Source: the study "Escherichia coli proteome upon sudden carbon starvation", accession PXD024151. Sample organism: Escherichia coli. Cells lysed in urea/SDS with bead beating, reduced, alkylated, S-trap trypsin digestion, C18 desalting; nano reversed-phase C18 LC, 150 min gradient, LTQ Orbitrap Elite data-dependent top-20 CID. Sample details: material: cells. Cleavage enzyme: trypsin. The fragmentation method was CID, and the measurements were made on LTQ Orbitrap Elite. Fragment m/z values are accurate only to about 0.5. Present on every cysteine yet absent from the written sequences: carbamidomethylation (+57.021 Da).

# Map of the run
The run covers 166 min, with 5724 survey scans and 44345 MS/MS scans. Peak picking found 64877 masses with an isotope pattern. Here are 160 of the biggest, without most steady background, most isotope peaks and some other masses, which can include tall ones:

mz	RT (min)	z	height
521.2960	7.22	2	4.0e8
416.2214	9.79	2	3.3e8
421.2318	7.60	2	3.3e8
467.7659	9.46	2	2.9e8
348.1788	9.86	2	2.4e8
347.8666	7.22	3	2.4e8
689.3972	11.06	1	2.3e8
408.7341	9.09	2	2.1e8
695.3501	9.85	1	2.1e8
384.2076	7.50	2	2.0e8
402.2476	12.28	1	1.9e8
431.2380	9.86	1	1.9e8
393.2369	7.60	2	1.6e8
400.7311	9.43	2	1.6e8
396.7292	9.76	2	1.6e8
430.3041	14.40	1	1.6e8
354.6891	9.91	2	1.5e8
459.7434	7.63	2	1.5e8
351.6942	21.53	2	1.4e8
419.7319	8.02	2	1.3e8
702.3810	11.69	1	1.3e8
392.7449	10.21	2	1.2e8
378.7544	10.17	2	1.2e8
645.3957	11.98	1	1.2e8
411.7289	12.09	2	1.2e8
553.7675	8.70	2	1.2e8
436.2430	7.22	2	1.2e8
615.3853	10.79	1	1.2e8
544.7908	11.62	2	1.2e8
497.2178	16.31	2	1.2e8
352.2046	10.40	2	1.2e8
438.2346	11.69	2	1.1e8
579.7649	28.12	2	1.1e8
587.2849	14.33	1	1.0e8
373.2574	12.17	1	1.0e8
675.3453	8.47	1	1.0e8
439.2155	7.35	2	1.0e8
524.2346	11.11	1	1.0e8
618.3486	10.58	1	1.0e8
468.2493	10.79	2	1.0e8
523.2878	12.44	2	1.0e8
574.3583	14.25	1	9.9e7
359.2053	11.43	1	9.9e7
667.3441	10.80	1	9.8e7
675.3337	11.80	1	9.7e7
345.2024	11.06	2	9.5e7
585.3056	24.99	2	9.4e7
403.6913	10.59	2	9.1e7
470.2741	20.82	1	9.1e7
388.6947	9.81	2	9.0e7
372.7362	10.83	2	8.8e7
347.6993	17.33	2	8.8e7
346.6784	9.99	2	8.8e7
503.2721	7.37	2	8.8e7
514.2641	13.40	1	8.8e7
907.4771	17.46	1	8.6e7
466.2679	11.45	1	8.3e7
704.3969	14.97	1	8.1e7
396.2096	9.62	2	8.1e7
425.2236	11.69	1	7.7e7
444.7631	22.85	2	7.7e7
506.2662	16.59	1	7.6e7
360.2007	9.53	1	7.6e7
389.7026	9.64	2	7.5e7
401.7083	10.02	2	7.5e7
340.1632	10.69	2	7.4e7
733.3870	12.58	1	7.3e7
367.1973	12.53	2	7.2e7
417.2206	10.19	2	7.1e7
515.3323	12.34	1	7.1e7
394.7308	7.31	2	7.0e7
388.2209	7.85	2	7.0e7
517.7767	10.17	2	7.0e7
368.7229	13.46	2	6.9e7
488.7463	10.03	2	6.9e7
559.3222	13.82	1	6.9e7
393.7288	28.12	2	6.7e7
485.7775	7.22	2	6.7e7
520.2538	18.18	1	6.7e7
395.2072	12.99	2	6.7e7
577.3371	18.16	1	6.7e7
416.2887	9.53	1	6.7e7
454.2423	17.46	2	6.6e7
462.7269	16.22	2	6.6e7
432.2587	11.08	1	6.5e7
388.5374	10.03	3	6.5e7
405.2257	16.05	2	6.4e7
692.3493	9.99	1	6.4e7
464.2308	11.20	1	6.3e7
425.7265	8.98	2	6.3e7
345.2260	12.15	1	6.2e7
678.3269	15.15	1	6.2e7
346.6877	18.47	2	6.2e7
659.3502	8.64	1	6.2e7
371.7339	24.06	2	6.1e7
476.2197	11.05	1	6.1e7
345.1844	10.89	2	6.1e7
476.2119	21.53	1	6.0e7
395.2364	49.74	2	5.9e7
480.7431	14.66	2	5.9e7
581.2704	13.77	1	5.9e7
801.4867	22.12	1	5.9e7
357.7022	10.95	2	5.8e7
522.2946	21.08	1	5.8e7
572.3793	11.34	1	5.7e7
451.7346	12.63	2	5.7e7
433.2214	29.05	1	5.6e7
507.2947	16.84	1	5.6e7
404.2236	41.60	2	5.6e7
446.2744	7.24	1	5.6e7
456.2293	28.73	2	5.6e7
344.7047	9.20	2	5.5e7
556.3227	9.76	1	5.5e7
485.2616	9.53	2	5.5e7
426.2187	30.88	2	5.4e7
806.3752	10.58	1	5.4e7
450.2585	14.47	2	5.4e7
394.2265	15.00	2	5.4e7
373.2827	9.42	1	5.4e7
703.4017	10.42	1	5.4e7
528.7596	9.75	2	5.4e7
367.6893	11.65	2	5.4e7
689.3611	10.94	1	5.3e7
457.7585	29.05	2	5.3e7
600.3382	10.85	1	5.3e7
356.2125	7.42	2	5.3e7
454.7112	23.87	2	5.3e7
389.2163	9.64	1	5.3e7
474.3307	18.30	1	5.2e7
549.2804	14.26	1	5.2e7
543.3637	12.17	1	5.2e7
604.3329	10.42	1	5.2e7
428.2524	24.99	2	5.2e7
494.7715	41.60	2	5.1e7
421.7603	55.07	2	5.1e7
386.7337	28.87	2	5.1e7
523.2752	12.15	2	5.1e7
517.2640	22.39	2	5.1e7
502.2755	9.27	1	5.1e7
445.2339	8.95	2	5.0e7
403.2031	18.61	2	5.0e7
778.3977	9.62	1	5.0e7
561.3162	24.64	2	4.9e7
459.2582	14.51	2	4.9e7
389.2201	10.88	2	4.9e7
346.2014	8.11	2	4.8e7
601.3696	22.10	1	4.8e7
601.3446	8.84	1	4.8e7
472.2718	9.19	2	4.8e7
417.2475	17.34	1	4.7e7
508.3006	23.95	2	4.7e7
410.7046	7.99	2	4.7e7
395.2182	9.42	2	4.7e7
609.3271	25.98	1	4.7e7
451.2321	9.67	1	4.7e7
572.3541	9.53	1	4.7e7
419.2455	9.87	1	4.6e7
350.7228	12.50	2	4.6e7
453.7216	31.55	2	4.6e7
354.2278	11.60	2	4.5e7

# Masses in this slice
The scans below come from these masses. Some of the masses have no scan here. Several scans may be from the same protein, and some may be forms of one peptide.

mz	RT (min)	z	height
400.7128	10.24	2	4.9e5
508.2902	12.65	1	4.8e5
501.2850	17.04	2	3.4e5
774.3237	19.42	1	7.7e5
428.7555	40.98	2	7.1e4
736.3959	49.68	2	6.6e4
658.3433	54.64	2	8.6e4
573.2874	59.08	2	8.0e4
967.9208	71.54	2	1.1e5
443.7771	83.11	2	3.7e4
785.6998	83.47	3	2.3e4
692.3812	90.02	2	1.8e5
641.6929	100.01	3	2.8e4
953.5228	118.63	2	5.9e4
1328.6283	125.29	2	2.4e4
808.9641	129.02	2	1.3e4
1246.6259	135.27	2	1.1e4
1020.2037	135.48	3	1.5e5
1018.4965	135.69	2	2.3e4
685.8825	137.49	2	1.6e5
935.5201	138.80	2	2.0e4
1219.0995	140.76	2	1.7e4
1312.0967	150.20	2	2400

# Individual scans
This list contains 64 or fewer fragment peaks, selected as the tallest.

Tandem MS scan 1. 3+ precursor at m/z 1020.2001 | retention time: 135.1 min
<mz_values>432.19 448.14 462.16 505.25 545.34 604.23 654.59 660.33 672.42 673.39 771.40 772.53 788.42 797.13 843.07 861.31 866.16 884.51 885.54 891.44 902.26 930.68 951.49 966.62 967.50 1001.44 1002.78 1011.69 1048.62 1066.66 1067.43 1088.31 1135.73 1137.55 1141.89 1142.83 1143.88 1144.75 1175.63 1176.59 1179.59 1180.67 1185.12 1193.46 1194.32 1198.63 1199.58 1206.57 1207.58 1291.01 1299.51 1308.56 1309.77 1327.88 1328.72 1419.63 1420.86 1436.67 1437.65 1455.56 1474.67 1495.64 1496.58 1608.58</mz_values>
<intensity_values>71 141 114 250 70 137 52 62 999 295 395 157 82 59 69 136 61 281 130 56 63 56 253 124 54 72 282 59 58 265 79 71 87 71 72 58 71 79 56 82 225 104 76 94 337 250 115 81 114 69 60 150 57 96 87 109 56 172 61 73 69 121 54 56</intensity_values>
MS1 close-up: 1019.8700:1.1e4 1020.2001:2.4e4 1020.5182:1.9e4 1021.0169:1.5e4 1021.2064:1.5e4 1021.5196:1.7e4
Proposed sequence: unassigned

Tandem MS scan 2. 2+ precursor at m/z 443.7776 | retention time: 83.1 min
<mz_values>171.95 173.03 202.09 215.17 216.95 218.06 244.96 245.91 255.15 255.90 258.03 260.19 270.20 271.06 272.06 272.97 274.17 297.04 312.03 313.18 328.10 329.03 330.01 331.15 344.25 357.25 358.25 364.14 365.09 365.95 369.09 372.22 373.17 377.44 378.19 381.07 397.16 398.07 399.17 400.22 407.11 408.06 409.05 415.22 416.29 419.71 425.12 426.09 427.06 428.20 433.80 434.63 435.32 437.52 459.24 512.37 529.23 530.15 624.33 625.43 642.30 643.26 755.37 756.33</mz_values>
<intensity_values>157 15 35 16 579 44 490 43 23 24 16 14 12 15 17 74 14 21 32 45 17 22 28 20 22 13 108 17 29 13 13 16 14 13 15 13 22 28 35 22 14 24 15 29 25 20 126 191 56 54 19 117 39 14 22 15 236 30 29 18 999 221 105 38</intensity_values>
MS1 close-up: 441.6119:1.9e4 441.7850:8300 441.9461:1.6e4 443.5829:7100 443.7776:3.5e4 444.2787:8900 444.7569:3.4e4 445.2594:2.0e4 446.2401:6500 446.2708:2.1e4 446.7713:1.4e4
Proposed sequence: MLLTPLAK
Probability correct: 99%
Other contenders: n/a
Protein: Methyl-accepting chemotaxis protein II (tar, P07017)
Peak annotations:
642.30  y6
216.95  a2
244.96  b2
529.23  y5
643.26  y6 M+1
434.63  parent-H2O++
358.25  b3
755.37  y7
218.06  y2
756.33  y7 M+1
530.15  y5 M+1
624.33  y6-H2O
459.24  b4
331.15  y3

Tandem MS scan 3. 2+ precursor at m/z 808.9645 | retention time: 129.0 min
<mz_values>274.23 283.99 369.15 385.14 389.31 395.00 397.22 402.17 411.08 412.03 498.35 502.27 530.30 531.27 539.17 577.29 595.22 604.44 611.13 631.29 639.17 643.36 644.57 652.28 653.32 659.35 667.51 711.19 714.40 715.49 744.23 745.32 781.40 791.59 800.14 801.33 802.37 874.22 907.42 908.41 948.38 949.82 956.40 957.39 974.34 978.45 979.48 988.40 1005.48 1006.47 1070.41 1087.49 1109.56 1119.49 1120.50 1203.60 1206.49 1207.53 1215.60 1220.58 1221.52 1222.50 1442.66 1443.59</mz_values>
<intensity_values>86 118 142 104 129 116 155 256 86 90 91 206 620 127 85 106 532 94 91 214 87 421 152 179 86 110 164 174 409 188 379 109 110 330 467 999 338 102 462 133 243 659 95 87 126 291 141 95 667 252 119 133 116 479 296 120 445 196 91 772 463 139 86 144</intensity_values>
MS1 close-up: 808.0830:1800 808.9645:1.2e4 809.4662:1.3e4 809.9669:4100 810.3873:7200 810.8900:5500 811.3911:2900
Proposed sequence: IGIITNGFSALQQVR
Probability correct: 99%
Other contenders: n/a
Protein: Pyrimidine 5'-nucleotidase YjjG (yjjG, P0A8Y2)
Peak annotations:
801.33  y7
1220.58  y11
1005.48  y9
530.30  y4
595.22  b6-NH3
1119.49  y10
800.14  parent-H2O++
1221.52  y11 M+1
643.36  y5
714.40  y6
802.37  y7 M+1
1120.50  y10 M+1
402.17  y3
1006.47  y9 M+1
948.38  y8
715.49  y6 M+1
652.28  b7-NH3
667.51  y12++
397.22  b4
369.15  a4
1087.49  b11
531.27  y4 M+1
974.34  b10
283.99  b3
385.14  y3-NH3
956.40  b10-H2O
498.35  b5
1215.60  b12
653.32  b7-NH3 M+1
274.23  y2
1442.66  b14

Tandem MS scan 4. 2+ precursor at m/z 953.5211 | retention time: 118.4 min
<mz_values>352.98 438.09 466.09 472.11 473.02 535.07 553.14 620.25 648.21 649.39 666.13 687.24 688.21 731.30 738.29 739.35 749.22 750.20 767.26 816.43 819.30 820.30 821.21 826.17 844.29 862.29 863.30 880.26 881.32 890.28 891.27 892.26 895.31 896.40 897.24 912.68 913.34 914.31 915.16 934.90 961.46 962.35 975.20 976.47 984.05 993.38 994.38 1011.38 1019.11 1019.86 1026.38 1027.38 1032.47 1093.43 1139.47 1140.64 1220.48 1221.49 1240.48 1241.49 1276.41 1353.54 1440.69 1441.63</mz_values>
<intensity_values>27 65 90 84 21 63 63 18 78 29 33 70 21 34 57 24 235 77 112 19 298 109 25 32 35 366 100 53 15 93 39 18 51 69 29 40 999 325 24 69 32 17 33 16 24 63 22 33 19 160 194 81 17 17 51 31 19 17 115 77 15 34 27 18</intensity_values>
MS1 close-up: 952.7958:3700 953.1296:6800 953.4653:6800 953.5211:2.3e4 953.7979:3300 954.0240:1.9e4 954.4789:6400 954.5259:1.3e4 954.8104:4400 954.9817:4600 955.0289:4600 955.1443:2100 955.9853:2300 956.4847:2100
Proposed sequence: (pyro)-QGSPLSLTLIPESKPGNGK
Probability correct: 99%
Other contenders: n/a
Protein: Regulator of sigma E protease (rseP, P0AEH2)
Peak annotations:
913.34  y9
862.29  b9-H2O
914.31  y9 M+1
749.22  b8-H2O
1026.38  y10
1240.48  y12
767.26  b8
466.09  b5
472.11  y5
1027.38  y10 M+1
648.21  b7-H2O
1241.49  y12 M+1
687.24  y7
896.40  y9-NH3
438.09  a5
535.07  b6-H2O
993.38  b10
553.14  b6
880.26  b9
1139.47  y11
895.31  y9-H2O
1353.54  y13
666.13  b7
1140.64  y11 M+1
649.39  b7-H2O M+1
897.24  y9-NH3 M+1
1440.69  y14
352.98  b4
994.38  b10 M+1
688.21  y7 M+1
473.02  y5 M+1
1441.63  y14 M+1
881.32  b9 M+1

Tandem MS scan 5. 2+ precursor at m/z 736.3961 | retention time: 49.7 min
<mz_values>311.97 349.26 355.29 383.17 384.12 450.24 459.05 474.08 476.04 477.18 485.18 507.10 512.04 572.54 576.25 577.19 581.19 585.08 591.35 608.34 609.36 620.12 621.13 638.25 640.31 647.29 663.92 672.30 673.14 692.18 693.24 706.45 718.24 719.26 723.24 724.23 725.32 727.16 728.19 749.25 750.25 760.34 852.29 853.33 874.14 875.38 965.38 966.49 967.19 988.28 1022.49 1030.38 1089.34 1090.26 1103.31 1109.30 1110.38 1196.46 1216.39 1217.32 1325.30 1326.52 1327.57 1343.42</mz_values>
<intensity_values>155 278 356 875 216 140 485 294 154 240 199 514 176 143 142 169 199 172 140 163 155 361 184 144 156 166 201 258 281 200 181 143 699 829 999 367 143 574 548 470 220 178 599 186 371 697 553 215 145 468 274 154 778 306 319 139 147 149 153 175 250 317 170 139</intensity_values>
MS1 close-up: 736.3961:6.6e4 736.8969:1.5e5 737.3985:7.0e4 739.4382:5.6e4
Proposed sequence: RIIPQDELGSSEK
Probability correct: 99%
Other contenders: n/a
Protein: Protein FdhE (fdhE, P13024)
Peak annotations:
723.24  b6
383.17  b3
1089.34  y10
852.29  b7
727.16  parent-H2O++
965.38  b8
507.10  y5
749.25  y7
724.23  b6 M+1
620.12  y6
355.29  a3
1090.26  y10 M+1
1022.49  b9
750.25  y7 M+1
384.12  b3 M+1
966.49  b8 M+1
853.33  b7 M+1
621.13  y6 M+1
608.34  b5
1196.46  b11
1109.30  b10

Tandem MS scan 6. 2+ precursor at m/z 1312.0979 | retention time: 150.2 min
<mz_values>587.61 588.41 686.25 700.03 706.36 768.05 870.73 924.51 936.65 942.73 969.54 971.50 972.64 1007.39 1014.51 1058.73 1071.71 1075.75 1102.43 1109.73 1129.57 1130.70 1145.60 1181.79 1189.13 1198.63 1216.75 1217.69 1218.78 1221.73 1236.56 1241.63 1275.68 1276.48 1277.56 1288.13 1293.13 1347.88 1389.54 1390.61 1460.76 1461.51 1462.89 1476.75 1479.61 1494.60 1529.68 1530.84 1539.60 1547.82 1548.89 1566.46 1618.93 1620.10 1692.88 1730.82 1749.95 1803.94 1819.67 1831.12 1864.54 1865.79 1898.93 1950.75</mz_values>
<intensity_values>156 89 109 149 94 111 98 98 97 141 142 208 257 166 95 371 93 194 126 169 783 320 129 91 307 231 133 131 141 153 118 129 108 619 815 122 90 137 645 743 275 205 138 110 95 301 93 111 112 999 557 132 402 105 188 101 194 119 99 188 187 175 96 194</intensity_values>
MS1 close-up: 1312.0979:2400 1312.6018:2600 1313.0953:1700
Proposed sequence: ASTQELEDMASALFASDFSSVSSDK
Probability correct: 90%
Other contenders: n/a
Protein: Protein FdhE (fdhE, P13024)
Peak annotations:
1547.82  y15
1129.57  y11
1389.54  y13
1276.48  y12
1548.89  y15 M+1
1618.93  y16
1058.73  y10
1130.70  y11 M+1
1494.60  b14
1460.76  y14
971.50  y9
1749.95  y17
1145.60  b11-H2O
1530.84  y15-NH3
1476.75  b14-H2O
1620.10  y16 M+1
1529.68  y15-H2O

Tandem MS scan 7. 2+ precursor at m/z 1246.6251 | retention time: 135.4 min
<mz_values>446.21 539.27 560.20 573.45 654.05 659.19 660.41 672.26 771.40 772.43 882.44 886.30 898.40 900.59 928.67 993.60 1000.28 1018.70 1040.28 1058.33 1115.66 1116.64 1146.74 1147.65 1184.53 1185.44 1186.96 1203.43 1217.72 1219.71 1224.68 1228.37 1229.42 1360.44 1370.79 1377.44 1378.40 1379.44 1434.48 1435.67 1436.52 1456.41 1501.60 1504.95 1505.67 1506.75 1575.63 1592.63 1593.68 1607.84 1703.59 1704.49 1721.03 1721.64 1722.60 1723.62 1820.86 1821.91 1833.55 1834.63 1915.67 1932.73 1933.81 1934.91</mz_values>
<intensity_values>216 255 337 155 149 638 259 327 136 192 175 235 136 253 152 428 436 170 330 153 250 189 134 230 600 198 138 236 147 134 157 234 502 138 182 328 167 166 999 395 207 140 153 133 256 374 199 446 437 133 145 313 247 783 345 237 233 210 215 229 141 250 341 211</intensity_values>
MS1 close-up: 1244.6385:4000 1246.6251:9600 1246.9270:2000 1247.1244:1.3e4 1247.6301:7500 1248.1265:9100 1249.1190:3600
Proposed sequence: VDTGSVLVESAGETM(ox)NNIVNAVTR
Probability correct: 99%
Other contenders: n/a
Protein: Methyl-accepting chemotaxis protein II (tar, P07017)
Peak annotations:
1434.48  y13
1721.64  y16
659.19  y6
1592.63  y15
1593.68  y15 M+1
1000.28  y9
1435.67  y13 M+1
1722.60  y16 M+1
1933.81  y18
560.20  y5
1040.28  b11-H2O
1377.44  y12
672.26  b7
1505.67  y14
1932.73  b19
1115.66  b12
886.30  y8
1820.86  y17
1147.65  y10
1834.63  b18 M+1
446.21  y4
1833.55  b18
1934.91  y18 M+1
1821.91  y17 M+1
1575.63  y15-NH3
772.43  y7
1116.64  b12 M+1
882.44  b9-H2O
1378.40  y12 M+1
1058.33  b11
654.05  b7-H2O
1703.59  b17-NH3 or y16-H2O
1915.67  b19-NH3 or y18-H2O
1360.44  y12-NH3
771.40  b8

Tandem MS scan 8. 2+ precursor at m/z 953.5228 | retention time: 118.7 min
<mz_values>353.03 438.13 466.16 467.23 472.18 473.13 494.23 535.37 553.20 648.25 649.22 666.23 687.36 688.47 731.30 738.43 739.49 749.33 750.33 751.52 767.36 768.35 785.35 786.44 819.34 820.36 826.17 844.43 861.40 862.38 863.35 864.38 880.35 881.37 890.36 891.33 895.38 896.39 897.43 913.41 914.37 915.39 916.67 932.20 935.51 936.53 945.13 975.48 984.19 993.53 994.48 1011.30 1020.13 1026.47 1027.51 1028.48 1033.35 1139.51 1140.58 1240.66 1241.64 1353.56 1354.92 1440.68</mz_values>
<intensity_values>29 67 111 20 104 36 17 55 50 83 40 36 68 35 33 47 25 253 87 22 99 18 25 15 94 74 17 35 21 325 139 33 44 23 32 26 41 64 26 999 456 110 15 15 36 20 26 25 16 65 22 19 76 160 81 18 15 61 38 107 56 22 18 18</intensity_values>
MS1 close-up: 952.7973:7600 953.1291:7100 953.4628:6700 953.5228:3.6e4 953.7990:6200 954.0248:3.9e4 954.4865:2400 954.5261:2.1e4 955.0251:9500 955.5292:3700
The same precursor as scan 4 and at about the same time. Recurring here: scan 4's b9, b10, y5, y7, y9, y10, y11 and y12.
Proposed sequence: (pyro)-QGSPLSLTLIPESKPGNGK
Probability correct: 99%
Other contenders: n/a
Protein: Regulator of sigma E protease (rseP, P0AEH2)
Peak annotations:
913.41  y9
914.37  y9 M+1
862.38  b9-H2O
749.33  b8-H2O
1026.47  y10
466.16  b5
1240.66  y12
472.18  y5
767.36  b8
648.25  b7-H2O
1027.51  y10 M+1
687.36  y7
438.13  a5
993.53  b10
896.39  y9-NH3
1139.51  y11
1241.64  y12 M+1
553.20  b6
880.35  b9
895.38  y9-H2O
1140.58  y11 M+1
473.13  y5 M+1
666.23  b7
688.47  y7 M+1
353.03  b4
897.43  y9-NH3 M+1
975.48  b10-H2O
881.37  b9 M+1
994.48  b10 M+1
467.23  b5 M+1
768.35  b8 M+1

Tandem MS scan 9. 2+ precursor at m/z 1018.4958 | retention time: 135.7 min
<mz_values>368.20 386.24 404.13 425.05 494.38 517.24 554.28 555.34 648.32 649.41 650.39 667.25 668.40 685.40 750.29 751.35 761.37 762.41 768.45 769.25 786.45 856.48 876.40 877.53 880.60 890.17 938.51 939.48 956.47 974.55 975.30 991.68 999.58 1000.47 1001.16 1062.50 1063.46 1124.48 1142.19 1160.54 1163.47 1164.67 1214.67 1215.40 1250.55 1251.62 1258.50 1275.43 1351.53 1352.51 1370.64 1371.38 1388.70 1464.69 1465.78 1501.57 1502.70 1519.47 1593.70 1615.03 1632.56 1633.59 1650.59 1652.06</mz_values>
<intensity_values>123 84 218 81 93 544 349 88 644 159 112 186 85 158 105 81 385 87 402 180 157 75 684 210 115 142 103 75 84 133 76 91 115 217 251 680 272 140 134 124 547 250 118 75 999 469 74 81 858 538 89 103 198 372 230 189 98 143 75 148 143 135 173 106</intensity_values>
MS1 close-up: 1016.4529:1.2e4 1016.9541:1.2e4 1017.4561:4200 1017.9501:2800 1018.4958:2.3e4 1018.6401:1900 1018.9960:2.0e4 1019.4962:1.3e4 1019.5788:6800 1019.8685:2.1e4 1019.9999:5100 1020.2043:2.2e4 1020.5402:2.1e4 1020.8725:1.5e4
Proposed sequence: EQQGELTSTWDLMLQTR
Probability correct: 99%
Other contenders: n/a
Protein: Methyl-accepting chemotaxis protein II (tar, P07017)
Peak annotations:
1250.55  y10
1351.53  y11
876.40  y7
1062.50  y8
648.32  y5
1163.47  y9
517.24  y4
1352.51  y11 M+1
1251.62  y10 M+1
761.37  y6
1464.69  y12
554.28  b5-H2O
1063.46  y8 M+1
1465.78  y12 M+1
404.13  y3
877.53  y7 M+1
1388.70  b12
1501.57  b13-H2O
667.25  b6-H2O
649.41  y5 M+1
685.40  b6
786.45  b7
1519.47  b13
1632.56  b14
890.17  y15++
1633.59  b14 M+1
1160.54  b10
368.20  b3-H2O
1502.70  b13-H2O M+1
1370.64  b12-H2O
555.34  b5-H2O M+1
762.41  y6 M+1
668.40  b6-H2O M+1
386.24  b3 or y3-H2O
956.47  b9-H2O
425.05  b4-H2O
1275.43  b11
1593.70  y13
856.48  b8-NH3
1258.50  b11-NH3

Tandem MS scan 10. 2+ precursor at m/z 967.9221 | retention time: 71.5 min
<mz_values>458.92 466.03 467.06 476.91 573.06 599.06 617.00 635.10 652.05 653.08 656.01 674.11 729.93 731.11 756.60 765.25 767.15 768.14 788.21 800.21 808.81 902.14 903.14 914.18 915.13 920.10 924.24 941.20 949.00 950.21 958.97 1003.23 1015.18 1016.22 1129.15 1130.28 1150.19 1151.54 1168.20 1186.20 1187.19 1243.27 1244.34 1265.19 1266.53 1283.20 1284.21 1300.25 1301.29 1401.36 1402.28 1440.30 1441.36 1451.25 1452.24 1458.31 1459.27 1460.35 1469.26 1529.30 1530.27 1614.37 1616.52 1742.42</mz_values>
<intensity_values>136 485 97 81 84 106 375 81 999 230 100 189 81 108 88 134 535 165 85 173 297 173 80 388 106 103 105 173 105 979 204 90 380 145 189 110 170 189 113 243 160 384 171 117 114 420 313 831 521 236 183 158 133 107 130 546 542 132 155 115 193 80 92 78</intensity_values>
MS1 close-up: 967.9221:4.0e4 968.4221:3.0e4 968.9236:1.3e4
Proposed sequence: unidentified

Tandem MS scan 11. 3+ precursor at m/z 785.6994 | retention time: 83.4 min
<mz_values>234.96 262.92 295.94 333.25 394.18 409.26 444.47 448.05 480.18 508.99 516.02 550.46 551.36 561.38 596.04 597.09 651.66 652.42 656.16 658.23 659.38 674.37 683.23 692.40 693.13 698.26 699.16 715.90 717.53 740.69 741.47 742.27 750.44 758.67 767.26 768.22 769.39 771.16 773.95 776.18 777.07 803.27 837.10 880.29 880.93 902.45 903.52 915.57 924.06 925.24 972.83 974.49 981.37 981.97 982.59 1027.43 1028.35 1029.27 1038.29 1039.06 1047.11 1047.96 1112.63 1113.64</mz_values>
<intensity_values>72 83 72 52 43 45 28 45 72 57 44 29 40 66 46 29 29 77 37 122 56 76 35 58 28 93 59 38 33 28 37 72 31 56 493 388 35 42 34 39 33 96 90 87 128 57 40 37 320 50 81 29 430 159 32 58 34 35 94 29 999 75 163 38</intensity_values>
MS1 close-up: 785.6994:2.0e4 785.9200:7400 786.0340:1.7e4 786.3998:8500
Proposed sequence: MMMDSSNQQSNAKVELLDSAR
Probability correct: 99%
Other contenders: n/a
Protein: Methyl-accepting chemotaxis protein II (tar, P07017)
Peak annotations:
1047.11  y19++
981.37  y18++
924.06  y17++
1112.63  y20++
880.93  y16++
803.27  y7
1038.29  y19-H2O++ or y19-NH3++
698.26  y19+++
837.10  y15++
262.92  b2
972.83  y18-H2O++ or y18-NH3++
674.37  y6
234.96  a2
902.45  y8
508.99  b4
333.25  y3
596.04  b5
448.05  y4
394.18  b3
551.36  y10++
903.52  y8 M+1
715.90  y13++
683.23  b6

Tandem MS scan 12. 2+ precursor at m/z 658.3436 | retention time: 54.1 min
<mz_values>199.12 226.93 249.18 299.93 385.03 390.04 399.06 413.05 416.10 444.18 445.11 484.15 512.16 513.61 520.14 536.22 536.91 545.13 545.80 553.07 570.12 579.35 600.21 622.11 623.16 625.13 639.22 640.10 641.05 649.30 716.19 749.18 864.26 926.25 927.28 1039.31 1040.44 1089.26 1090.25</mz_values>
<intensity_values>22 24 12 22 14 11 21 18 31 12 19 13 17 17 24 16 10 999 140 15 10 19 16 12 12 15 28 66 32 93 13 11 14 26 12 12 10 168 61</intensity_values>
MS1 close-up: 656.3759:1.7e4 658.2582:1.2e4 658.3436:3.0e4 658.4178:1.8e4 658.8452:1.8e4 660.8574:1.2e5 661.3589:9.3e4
Proposed sequence: IIPQDELGSSEK
Probability correct: 90%
Other contenders: n/a
Protein: Protein FdhE (fdhE, P13024)
Peak annotations:
545.13  y10++
1089.26  y10
649.30  parent-H2O++
1090.25  y10 M+1
226.93  b2
199.12  a2

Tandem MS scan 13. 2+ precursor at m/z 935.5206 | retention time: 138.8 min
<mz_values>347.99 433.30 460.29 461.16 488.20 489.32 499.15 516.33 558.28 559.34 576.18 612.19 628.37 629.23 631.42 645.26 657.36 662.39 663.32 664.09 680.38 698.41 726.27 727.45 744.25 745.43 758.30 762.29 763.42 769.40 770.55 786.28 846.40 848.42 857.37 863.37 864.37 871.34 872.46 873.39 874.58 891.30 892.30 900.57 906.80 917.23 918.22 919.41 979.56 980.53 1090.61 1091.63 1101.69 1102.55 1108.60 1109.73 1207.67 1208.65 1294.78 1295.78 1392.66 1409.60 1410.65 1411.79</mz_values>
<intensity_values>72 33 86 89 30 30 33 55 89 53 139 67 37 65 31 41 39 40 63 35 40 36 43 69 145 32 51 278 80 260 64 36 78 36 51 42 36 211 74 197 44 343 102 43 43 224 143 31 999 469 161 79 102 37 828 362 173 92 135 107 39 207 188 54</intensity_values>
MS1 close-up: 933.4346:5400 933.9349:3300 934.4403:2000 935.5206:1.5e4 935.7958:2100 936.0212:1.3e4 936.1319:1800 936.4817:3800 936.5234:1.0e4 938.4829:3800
Proposed sequence: SM(ox)LLDSVEPLPLVDVVK
Probability correct: 99%
Other contenders: n/a
Protein: Fructose-1-phosphate phosphatase YqaB (yqaB, P77475)
Peak annotations:
979.56  y9
1108.60  y10
980.53  y9 M+1
1109.73  y10 M+1
891.30  b8
762.29  b7
769.40  y7
1409.60  y13
873.39  b8-H2O
1207.67  y11
1090.61  y10-H2O
744.25  b7-H2O
576.18  b5
1294.78  y12
1295.78  y12 M+1
892.30  b8 M+1
1208.65  y11 M+1
558.28  b5-H2O
461.16  b4
460.29  y4
763.42  b7 M+1
347.99  b3
770.55  y7 M+1
663.32  b6
874.58  b8-H2O M+1
863.37  a8
645.26  b6-H2O
745.43  b7-H2O M+1

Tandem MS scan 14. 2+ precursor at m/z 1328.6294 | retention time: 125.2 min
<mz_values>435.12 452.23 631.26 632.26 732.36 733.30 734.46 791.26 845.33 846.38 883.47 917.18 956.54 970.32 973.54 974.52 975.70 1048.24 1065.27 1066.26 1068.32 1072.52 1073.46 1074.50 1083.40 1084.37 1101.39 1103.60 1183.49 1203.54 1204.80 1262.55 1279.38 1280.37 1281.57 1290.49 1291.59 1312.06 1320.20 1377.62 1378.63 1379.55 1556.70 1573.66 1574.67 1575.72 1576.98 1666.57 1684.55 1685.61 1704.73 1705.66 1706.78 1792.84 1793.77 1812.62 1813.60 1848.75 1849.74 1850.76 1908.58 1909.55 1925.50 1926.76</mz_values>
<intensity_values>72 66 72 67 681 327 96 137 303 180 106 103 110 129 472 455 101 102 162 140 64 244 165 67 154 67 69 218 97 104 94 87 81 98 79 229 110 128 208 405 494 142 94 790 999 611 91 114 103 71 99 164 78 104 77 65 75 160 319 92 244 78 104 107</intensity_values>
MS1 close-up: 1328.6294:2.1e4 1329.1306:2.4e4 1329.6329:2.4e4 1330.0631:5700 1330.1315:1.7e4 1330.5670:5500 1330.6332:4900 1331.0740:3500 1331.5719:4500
Proposed sequence: QYCPVCGSMPVSSMVQIGTTQGLR
Probability correct: 99%
Other contenders: n/a
Protein: Protein FdhE (fdhE, P13024)
Peak annotations:
1573.66  y15
732.36  y7
973.54  y9
1377.62  y13
733.30  y7 M+1
845.33  y8
1072.52  y10
1290.49  y12
846.38  y8 M+1
1073.46  y10 M+1
1065.27  b9-H2O
1848.75  y18
1083.40  b9
791.26  b6-NH3
1666.57  b15-NH3
956.54  y9-NH3
1291.59  y12 M+1
1203.54  y11
1704.73  y16
1183.49  y22++
1556.70  y15-NH3 or a14
1262.55  b11-NH3
1279.38  b11
435.12  b3-NH3
631.26  b5-NH3
1084.37  b9 M+1
452.23  b3

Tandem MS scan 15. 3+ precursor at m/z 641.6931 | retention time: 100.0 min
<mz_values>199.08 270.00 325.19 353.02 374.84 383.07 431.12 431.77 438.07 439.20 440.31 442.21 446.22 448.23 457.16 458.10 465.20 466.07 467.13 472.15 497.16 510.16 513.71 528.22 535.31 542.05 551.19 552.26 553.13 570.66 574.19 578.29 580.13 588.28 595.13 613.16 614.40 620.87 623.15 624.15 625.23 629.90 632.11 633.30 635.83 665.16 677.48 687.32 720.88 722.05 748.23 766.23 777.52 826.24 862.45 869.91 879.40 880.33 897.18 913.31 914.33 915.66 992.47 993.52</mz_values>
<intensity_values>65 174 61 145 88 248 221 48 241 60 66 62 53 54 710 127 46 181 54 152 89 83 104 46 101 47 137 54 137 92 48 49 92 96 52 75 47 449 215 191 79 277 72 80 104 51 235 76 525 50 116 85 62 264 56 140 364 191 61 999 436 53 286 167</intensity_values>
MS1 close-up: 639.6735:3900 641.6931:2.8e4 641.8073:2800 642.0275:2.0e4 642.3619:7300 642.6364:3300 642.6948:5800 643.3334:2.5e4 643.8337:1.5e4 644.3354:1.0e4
Against scan 8, this peptide measures about 17.03 Da heavier. The peaks in common include scan 8's y5, y7 and y9.
Proposed sequence: QGSPLSLTLIPESKPGNGK
Probability correct: 99%
Other contenders: n/a
Protein: Regulator of sigma E protease (rseP, P0AEH2)
Peak annotations:
913.31  y9
457.16  y9++
720.88  y14++
620.87  y12++
914.33  y9 M+1
826.24  y16++
677.48  y13++
472.15  y5
869.91  y17++
551.19  y16+++
635.83  parent-H2O+++
513.71  y10++
570.66  y11++
580.13  y17+++
687.32  y7
440.31  b9-H2O++
777.52  y15++
465.20  b5-H2O

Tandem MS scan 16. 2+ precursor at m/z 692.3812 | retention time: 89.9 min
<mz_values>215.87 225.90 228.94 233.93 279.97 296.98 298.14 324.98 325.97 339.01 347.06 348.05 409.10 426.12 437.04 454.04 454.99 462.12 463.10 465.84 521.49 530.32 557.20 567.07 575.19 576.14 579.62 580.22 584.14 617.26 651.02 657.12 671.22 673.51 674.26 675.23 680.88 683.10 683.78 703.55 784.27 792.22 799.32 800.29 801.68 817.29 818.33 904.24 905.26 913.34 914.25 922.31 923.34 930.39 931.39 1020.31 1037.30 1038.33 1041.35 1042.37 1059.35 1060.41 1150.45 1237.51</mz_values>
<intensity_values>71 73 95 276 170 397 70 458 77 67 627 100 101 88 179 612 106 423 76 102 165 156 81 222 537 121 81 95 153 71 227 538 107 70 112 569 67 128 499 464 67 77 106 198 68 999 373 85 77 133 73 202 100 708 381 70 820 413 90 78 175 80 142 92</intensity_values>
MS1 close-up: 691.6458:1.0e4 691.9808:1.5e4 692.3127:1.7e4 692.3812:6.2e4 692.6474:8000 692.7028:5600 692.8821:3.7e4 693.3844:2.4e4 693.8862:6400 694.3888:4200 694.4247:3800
Proposed sequence: (pyro)-QNVELNKLDLSK
Probability correct: 99%
Other contenders: n/a
Protein: Ribosomal RNA large subunit methyltransferase I (rlmI, P75876)
Peak annotations:
817.29  y7
1037.30  b9
930.39  y8
347.06  y3
454.04  b4
575.19  y5
324.98  b3
462.12  y4
1038.33  b9 M+1
296.98  a3
931.39  y8 M+1
818.33  y7 M+1
233.93  y2
567.07  b5
922.31  b8
800.29  y7-NH3
437.04  b4-NH3
1059.35  y9
530.32  y9++
1150.45  b10
913.34  y8-NH3
683.10  parent-H2O++
576.14  y5 M+1
454.99  b4 M+1
799.32  y7-H2O
465.84  y8++
409.10  y7++
923.34  b8 M+1
580.22  y10++
1237.51  b11
1041.35  y9-H2O
426.12  a4
904.24  b8-H2O
557.20  y5-H2O
1060.41  y9 M+1
792.22  b7-NH3
463.10  y4 M+1
914.25  y8-NH3 M+1
225.90  b2
215.87  y2-H2O
1020.31  b9-NH3

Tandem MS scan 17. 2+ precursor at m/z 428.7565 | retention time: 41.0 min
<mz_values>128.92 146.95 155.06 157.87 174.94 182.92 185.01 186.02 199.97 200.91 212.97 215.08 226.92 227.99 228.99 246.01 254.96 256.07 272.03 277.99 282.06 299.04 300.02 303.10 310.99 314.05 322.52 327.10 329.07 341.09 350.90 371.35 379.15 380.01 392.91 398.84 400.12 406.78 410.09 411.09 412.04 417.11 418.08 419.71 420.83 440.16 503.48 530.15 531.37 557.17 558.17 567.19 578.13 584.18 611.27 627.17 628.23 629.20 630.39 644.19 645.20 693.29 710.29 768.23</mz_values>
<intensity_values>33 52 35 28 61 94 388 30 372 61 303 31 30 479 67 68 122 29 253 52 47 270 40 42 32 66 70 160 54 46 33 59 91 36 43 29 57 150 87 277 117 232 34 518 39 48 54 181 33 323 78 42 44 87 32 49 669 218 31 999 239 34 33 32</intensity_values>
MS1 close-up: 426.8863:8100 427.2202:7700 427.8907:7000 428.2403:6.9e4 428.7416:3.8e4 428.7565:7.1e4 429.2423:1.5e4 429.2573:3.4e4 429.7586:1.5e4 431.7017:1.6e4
Proposed sequence: VLNLNQR
Probability correct: 99%
Other contenders: n/a
Protein: UPF0053 protein YegH (yegH, P76389)
Peak annotations:
644.19  y5
419.71  parent-H2O++
185.01  a2
212.97  b2
299.04  a3
645.20  y5 M+1
417.11  y3
530.15  y4
327.10  b3
379.15  y6++
174.94  y1
400.12  y3-NH3
627.17  y5-NH3
440.16  b4
303.10  y2
418.08  y3 M+1

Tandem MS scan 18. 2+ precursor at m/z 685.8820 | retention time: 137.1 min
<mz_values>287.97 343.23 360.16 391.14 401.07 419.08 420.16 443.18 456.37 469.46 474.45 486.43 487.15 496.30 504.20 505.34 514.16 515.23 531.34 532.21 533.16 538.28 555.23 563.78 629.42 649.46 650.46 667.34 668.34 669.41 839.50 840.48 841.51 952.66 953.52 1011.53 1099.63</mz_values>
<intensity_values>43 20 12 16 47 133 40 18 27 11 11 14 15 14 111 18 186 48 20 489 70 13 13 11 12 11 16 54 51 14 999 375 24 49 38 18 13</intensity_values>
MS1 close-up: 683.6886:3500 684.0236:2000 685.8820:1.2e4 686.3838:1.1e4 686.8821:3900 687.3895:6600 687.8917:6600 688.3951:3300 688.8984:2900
Proposed sequence: TADMIPPLLFPR
Probability correct: 99%
Other contenders: n/a
Protein: Protein FdhE (fdhE, P13024)
Peak annotations:
839.50  y7
532.21  y4 or b5
840.48  y7 M+1
514.16  b5-H2O
419.08  b4 or y3
504.20  a5
287.97  b3

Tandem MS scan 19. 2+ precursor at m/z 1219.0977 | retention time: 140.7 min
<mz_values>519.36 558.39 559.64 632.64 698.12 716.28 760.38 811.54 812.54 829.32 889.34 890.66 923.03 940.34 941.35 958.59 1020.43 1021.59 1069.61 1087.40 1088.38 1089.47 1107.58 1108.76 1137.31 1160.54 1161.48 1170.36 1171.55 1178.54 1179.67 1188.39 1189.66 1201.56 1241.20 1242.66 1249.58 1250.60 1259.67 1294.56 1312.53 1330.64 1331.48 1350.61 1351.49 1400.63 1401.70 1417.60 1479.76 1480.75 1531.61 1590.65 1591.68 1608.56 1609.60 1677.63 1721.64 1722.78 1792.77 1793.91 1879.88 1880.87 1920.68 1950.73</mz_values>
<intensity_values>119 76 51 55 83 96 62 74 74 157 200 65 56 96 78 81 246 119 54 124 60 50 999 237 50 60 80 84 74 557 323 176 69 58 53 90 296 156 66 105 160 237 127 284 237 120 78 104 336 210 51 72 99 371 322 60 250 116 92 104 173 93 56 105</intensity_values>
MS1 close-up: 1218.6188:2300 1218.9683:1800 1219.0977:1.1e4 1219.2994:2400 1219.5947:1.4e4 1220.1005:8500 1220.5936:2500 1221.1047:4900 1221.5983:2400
Proposed sequence: TEQQASALEETAASMEQLTATVK
Probability correct: 95%
Other contenders: n/a
Protein: Methyl-accepting chemotaxis protein II (tar, P07017)
Peak annotations:
1107.58  y10
1178.54  y11
1608.56  y15
1479.76  y14
1179.67  y11 M+1
1609.60  y15 M+1
1249.58  y12
1350.61  y13
1721.64  y16
1020.43  y9
1330.64  b13
1351.49  y13 M+1
1108.76  y10 M+1
1480.75  y14 M+1
889.34  y8
1188.39  b11
1879.88  y18
1312.53  b13-H2O
829.32  b8
1250.60  y12 M+1
1331.48  b13 M+1
1087.40  b10
1400.63  b14-NH3
1021.59  y9 M+1
519.36  y5
1722.78  y16 M+1
1950.73  y19
1417.60  b14
1793.91  y17 M+1
1591.68  y15-NH3
940.34  b9-H2O
716.28  b7
1880.87  y18 M+1
1792.77  y17
1170.36  b11-H2O
698.12  b7-H2O
958.59  b9
1161.48  y11-NH3
1401.70  b14-NH3 M+1
558.39  b5
812.54  b8-NH3
811.54  b8-H2O
1590.65  y15-H2O
1259.67  b12
760.38  y7
1677.63  b16
1088.38  b10 M+1
1069.61  b10-H2O
1531.61  b15-NH3

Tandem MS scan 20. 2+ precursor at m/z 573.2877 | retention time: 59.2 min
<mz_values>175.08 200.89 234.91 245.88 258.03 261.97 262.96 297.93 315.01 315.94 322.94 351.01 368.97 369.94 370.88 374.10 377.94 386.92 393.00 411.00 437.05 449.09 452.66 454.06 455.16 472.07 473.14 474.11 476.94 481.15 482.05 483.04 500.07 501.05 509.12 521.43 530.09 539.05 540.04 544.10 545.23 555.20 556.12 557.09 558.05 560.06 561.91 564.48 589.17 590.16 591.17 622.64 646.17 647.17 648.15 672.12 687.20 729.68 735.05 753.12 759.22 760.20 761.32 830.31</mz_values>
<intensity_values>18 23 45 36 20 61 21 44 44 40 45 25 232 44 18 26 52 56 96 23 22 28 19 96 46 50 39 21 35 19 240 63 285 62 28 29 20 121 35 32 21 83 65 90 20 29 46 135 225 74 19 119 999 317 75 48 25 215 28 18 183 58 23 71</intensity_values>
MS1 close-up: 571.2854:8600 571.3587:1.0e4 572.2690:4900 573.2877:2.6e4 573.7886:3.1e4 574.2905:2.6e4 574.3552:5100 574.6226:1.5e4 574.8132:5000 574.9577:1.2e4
Proposed sequence: EGEALGPVMSR
Probability correct: 99%
Other contenders: n/a
Protein: Inosine/xanthosine triphosphatase (yjjX, Q8XB14)
Peak annotations:
646.17  y6
647.17  y6 M+1
500.07  b5
482.05  b5-H2O
368.97  b4-H2O
589.17  y5
759.22  y7
539.05  b6-H2O
393.00  y3
557.09  b6
590.16  y5 M+1
830.31  y8
483.04  b5-H2O M+1
501.05  b5 M+1
261.97  y2
760.20  y7 M+1
386.92  b4
369.94  b4-H2O M+1
297.93  b3-H2O
540.04  b6-H2O M+1
558.05  b6 M+1

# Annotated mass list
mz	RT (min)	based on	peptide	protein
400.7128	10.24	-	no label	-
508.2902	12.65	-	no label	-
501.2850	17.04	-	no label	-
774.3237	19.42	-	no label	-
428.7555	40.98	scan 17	VLNLNQR	yegH
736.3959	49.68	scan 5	RIIPQDELGSSEK	fdhE
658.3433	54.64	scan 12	IIPQDELGSSEK	fdhE
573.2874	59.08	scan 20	EGEALGPVMSR	yjjX
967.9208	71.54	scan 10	no label	-
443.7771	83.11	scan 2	MLLTPLAK	tar
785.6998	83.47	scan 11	MMMDSSNQQSNAKVELLDSAR	tar
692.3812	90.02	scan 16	(pyro)-QNVELNKLDLSK	rlmI
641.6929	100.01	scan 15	QGSPLSLTLIPESKPGNGK	rseP
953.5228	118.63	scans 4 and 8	(pyro)-QGSPLSLTLIPESKPGNGK	rseP
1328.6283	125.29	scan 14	QYCPVCGSMPVSSMVQIGTTQGLR	fdhE
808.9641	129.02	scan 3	IGIITNGFSALQQVR	yjjG
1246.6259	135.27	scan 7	VDTGSVLVESAGETM(ox)NNIVNAVTR	tar
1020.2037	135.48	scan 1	no label	-
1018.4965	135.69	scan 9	EQQGELTSTWDLMLQTR	tar
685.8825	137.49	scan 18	TADMIPPLLFPR	fdhE
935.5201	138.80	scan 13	SM(ox)LLDSVEPLPLVDVVK	yqaB
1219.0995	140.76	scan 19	TEQQASALEETAASMEQLTATVK	tar
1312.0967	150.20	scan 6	ASTQELEDMASALFASDFSSVSSDK	fdhE

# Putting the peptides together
- Scans 2, 7, 9, 11 and 19: 5 peptides of Methyl-accepting chemotaxis protein II (tar, P07017). These scans cover residues 48-64, 74-94, 215-222, 293-315 and 426-449 of its 553 residues.
- Scans 5, 6, 12, 14 and 18: 5 peptides of Protein FdhE (fdhE, P13024). These scans cover residues 4-16, 18-29, 132-156 and 188-211 of its 309 residues.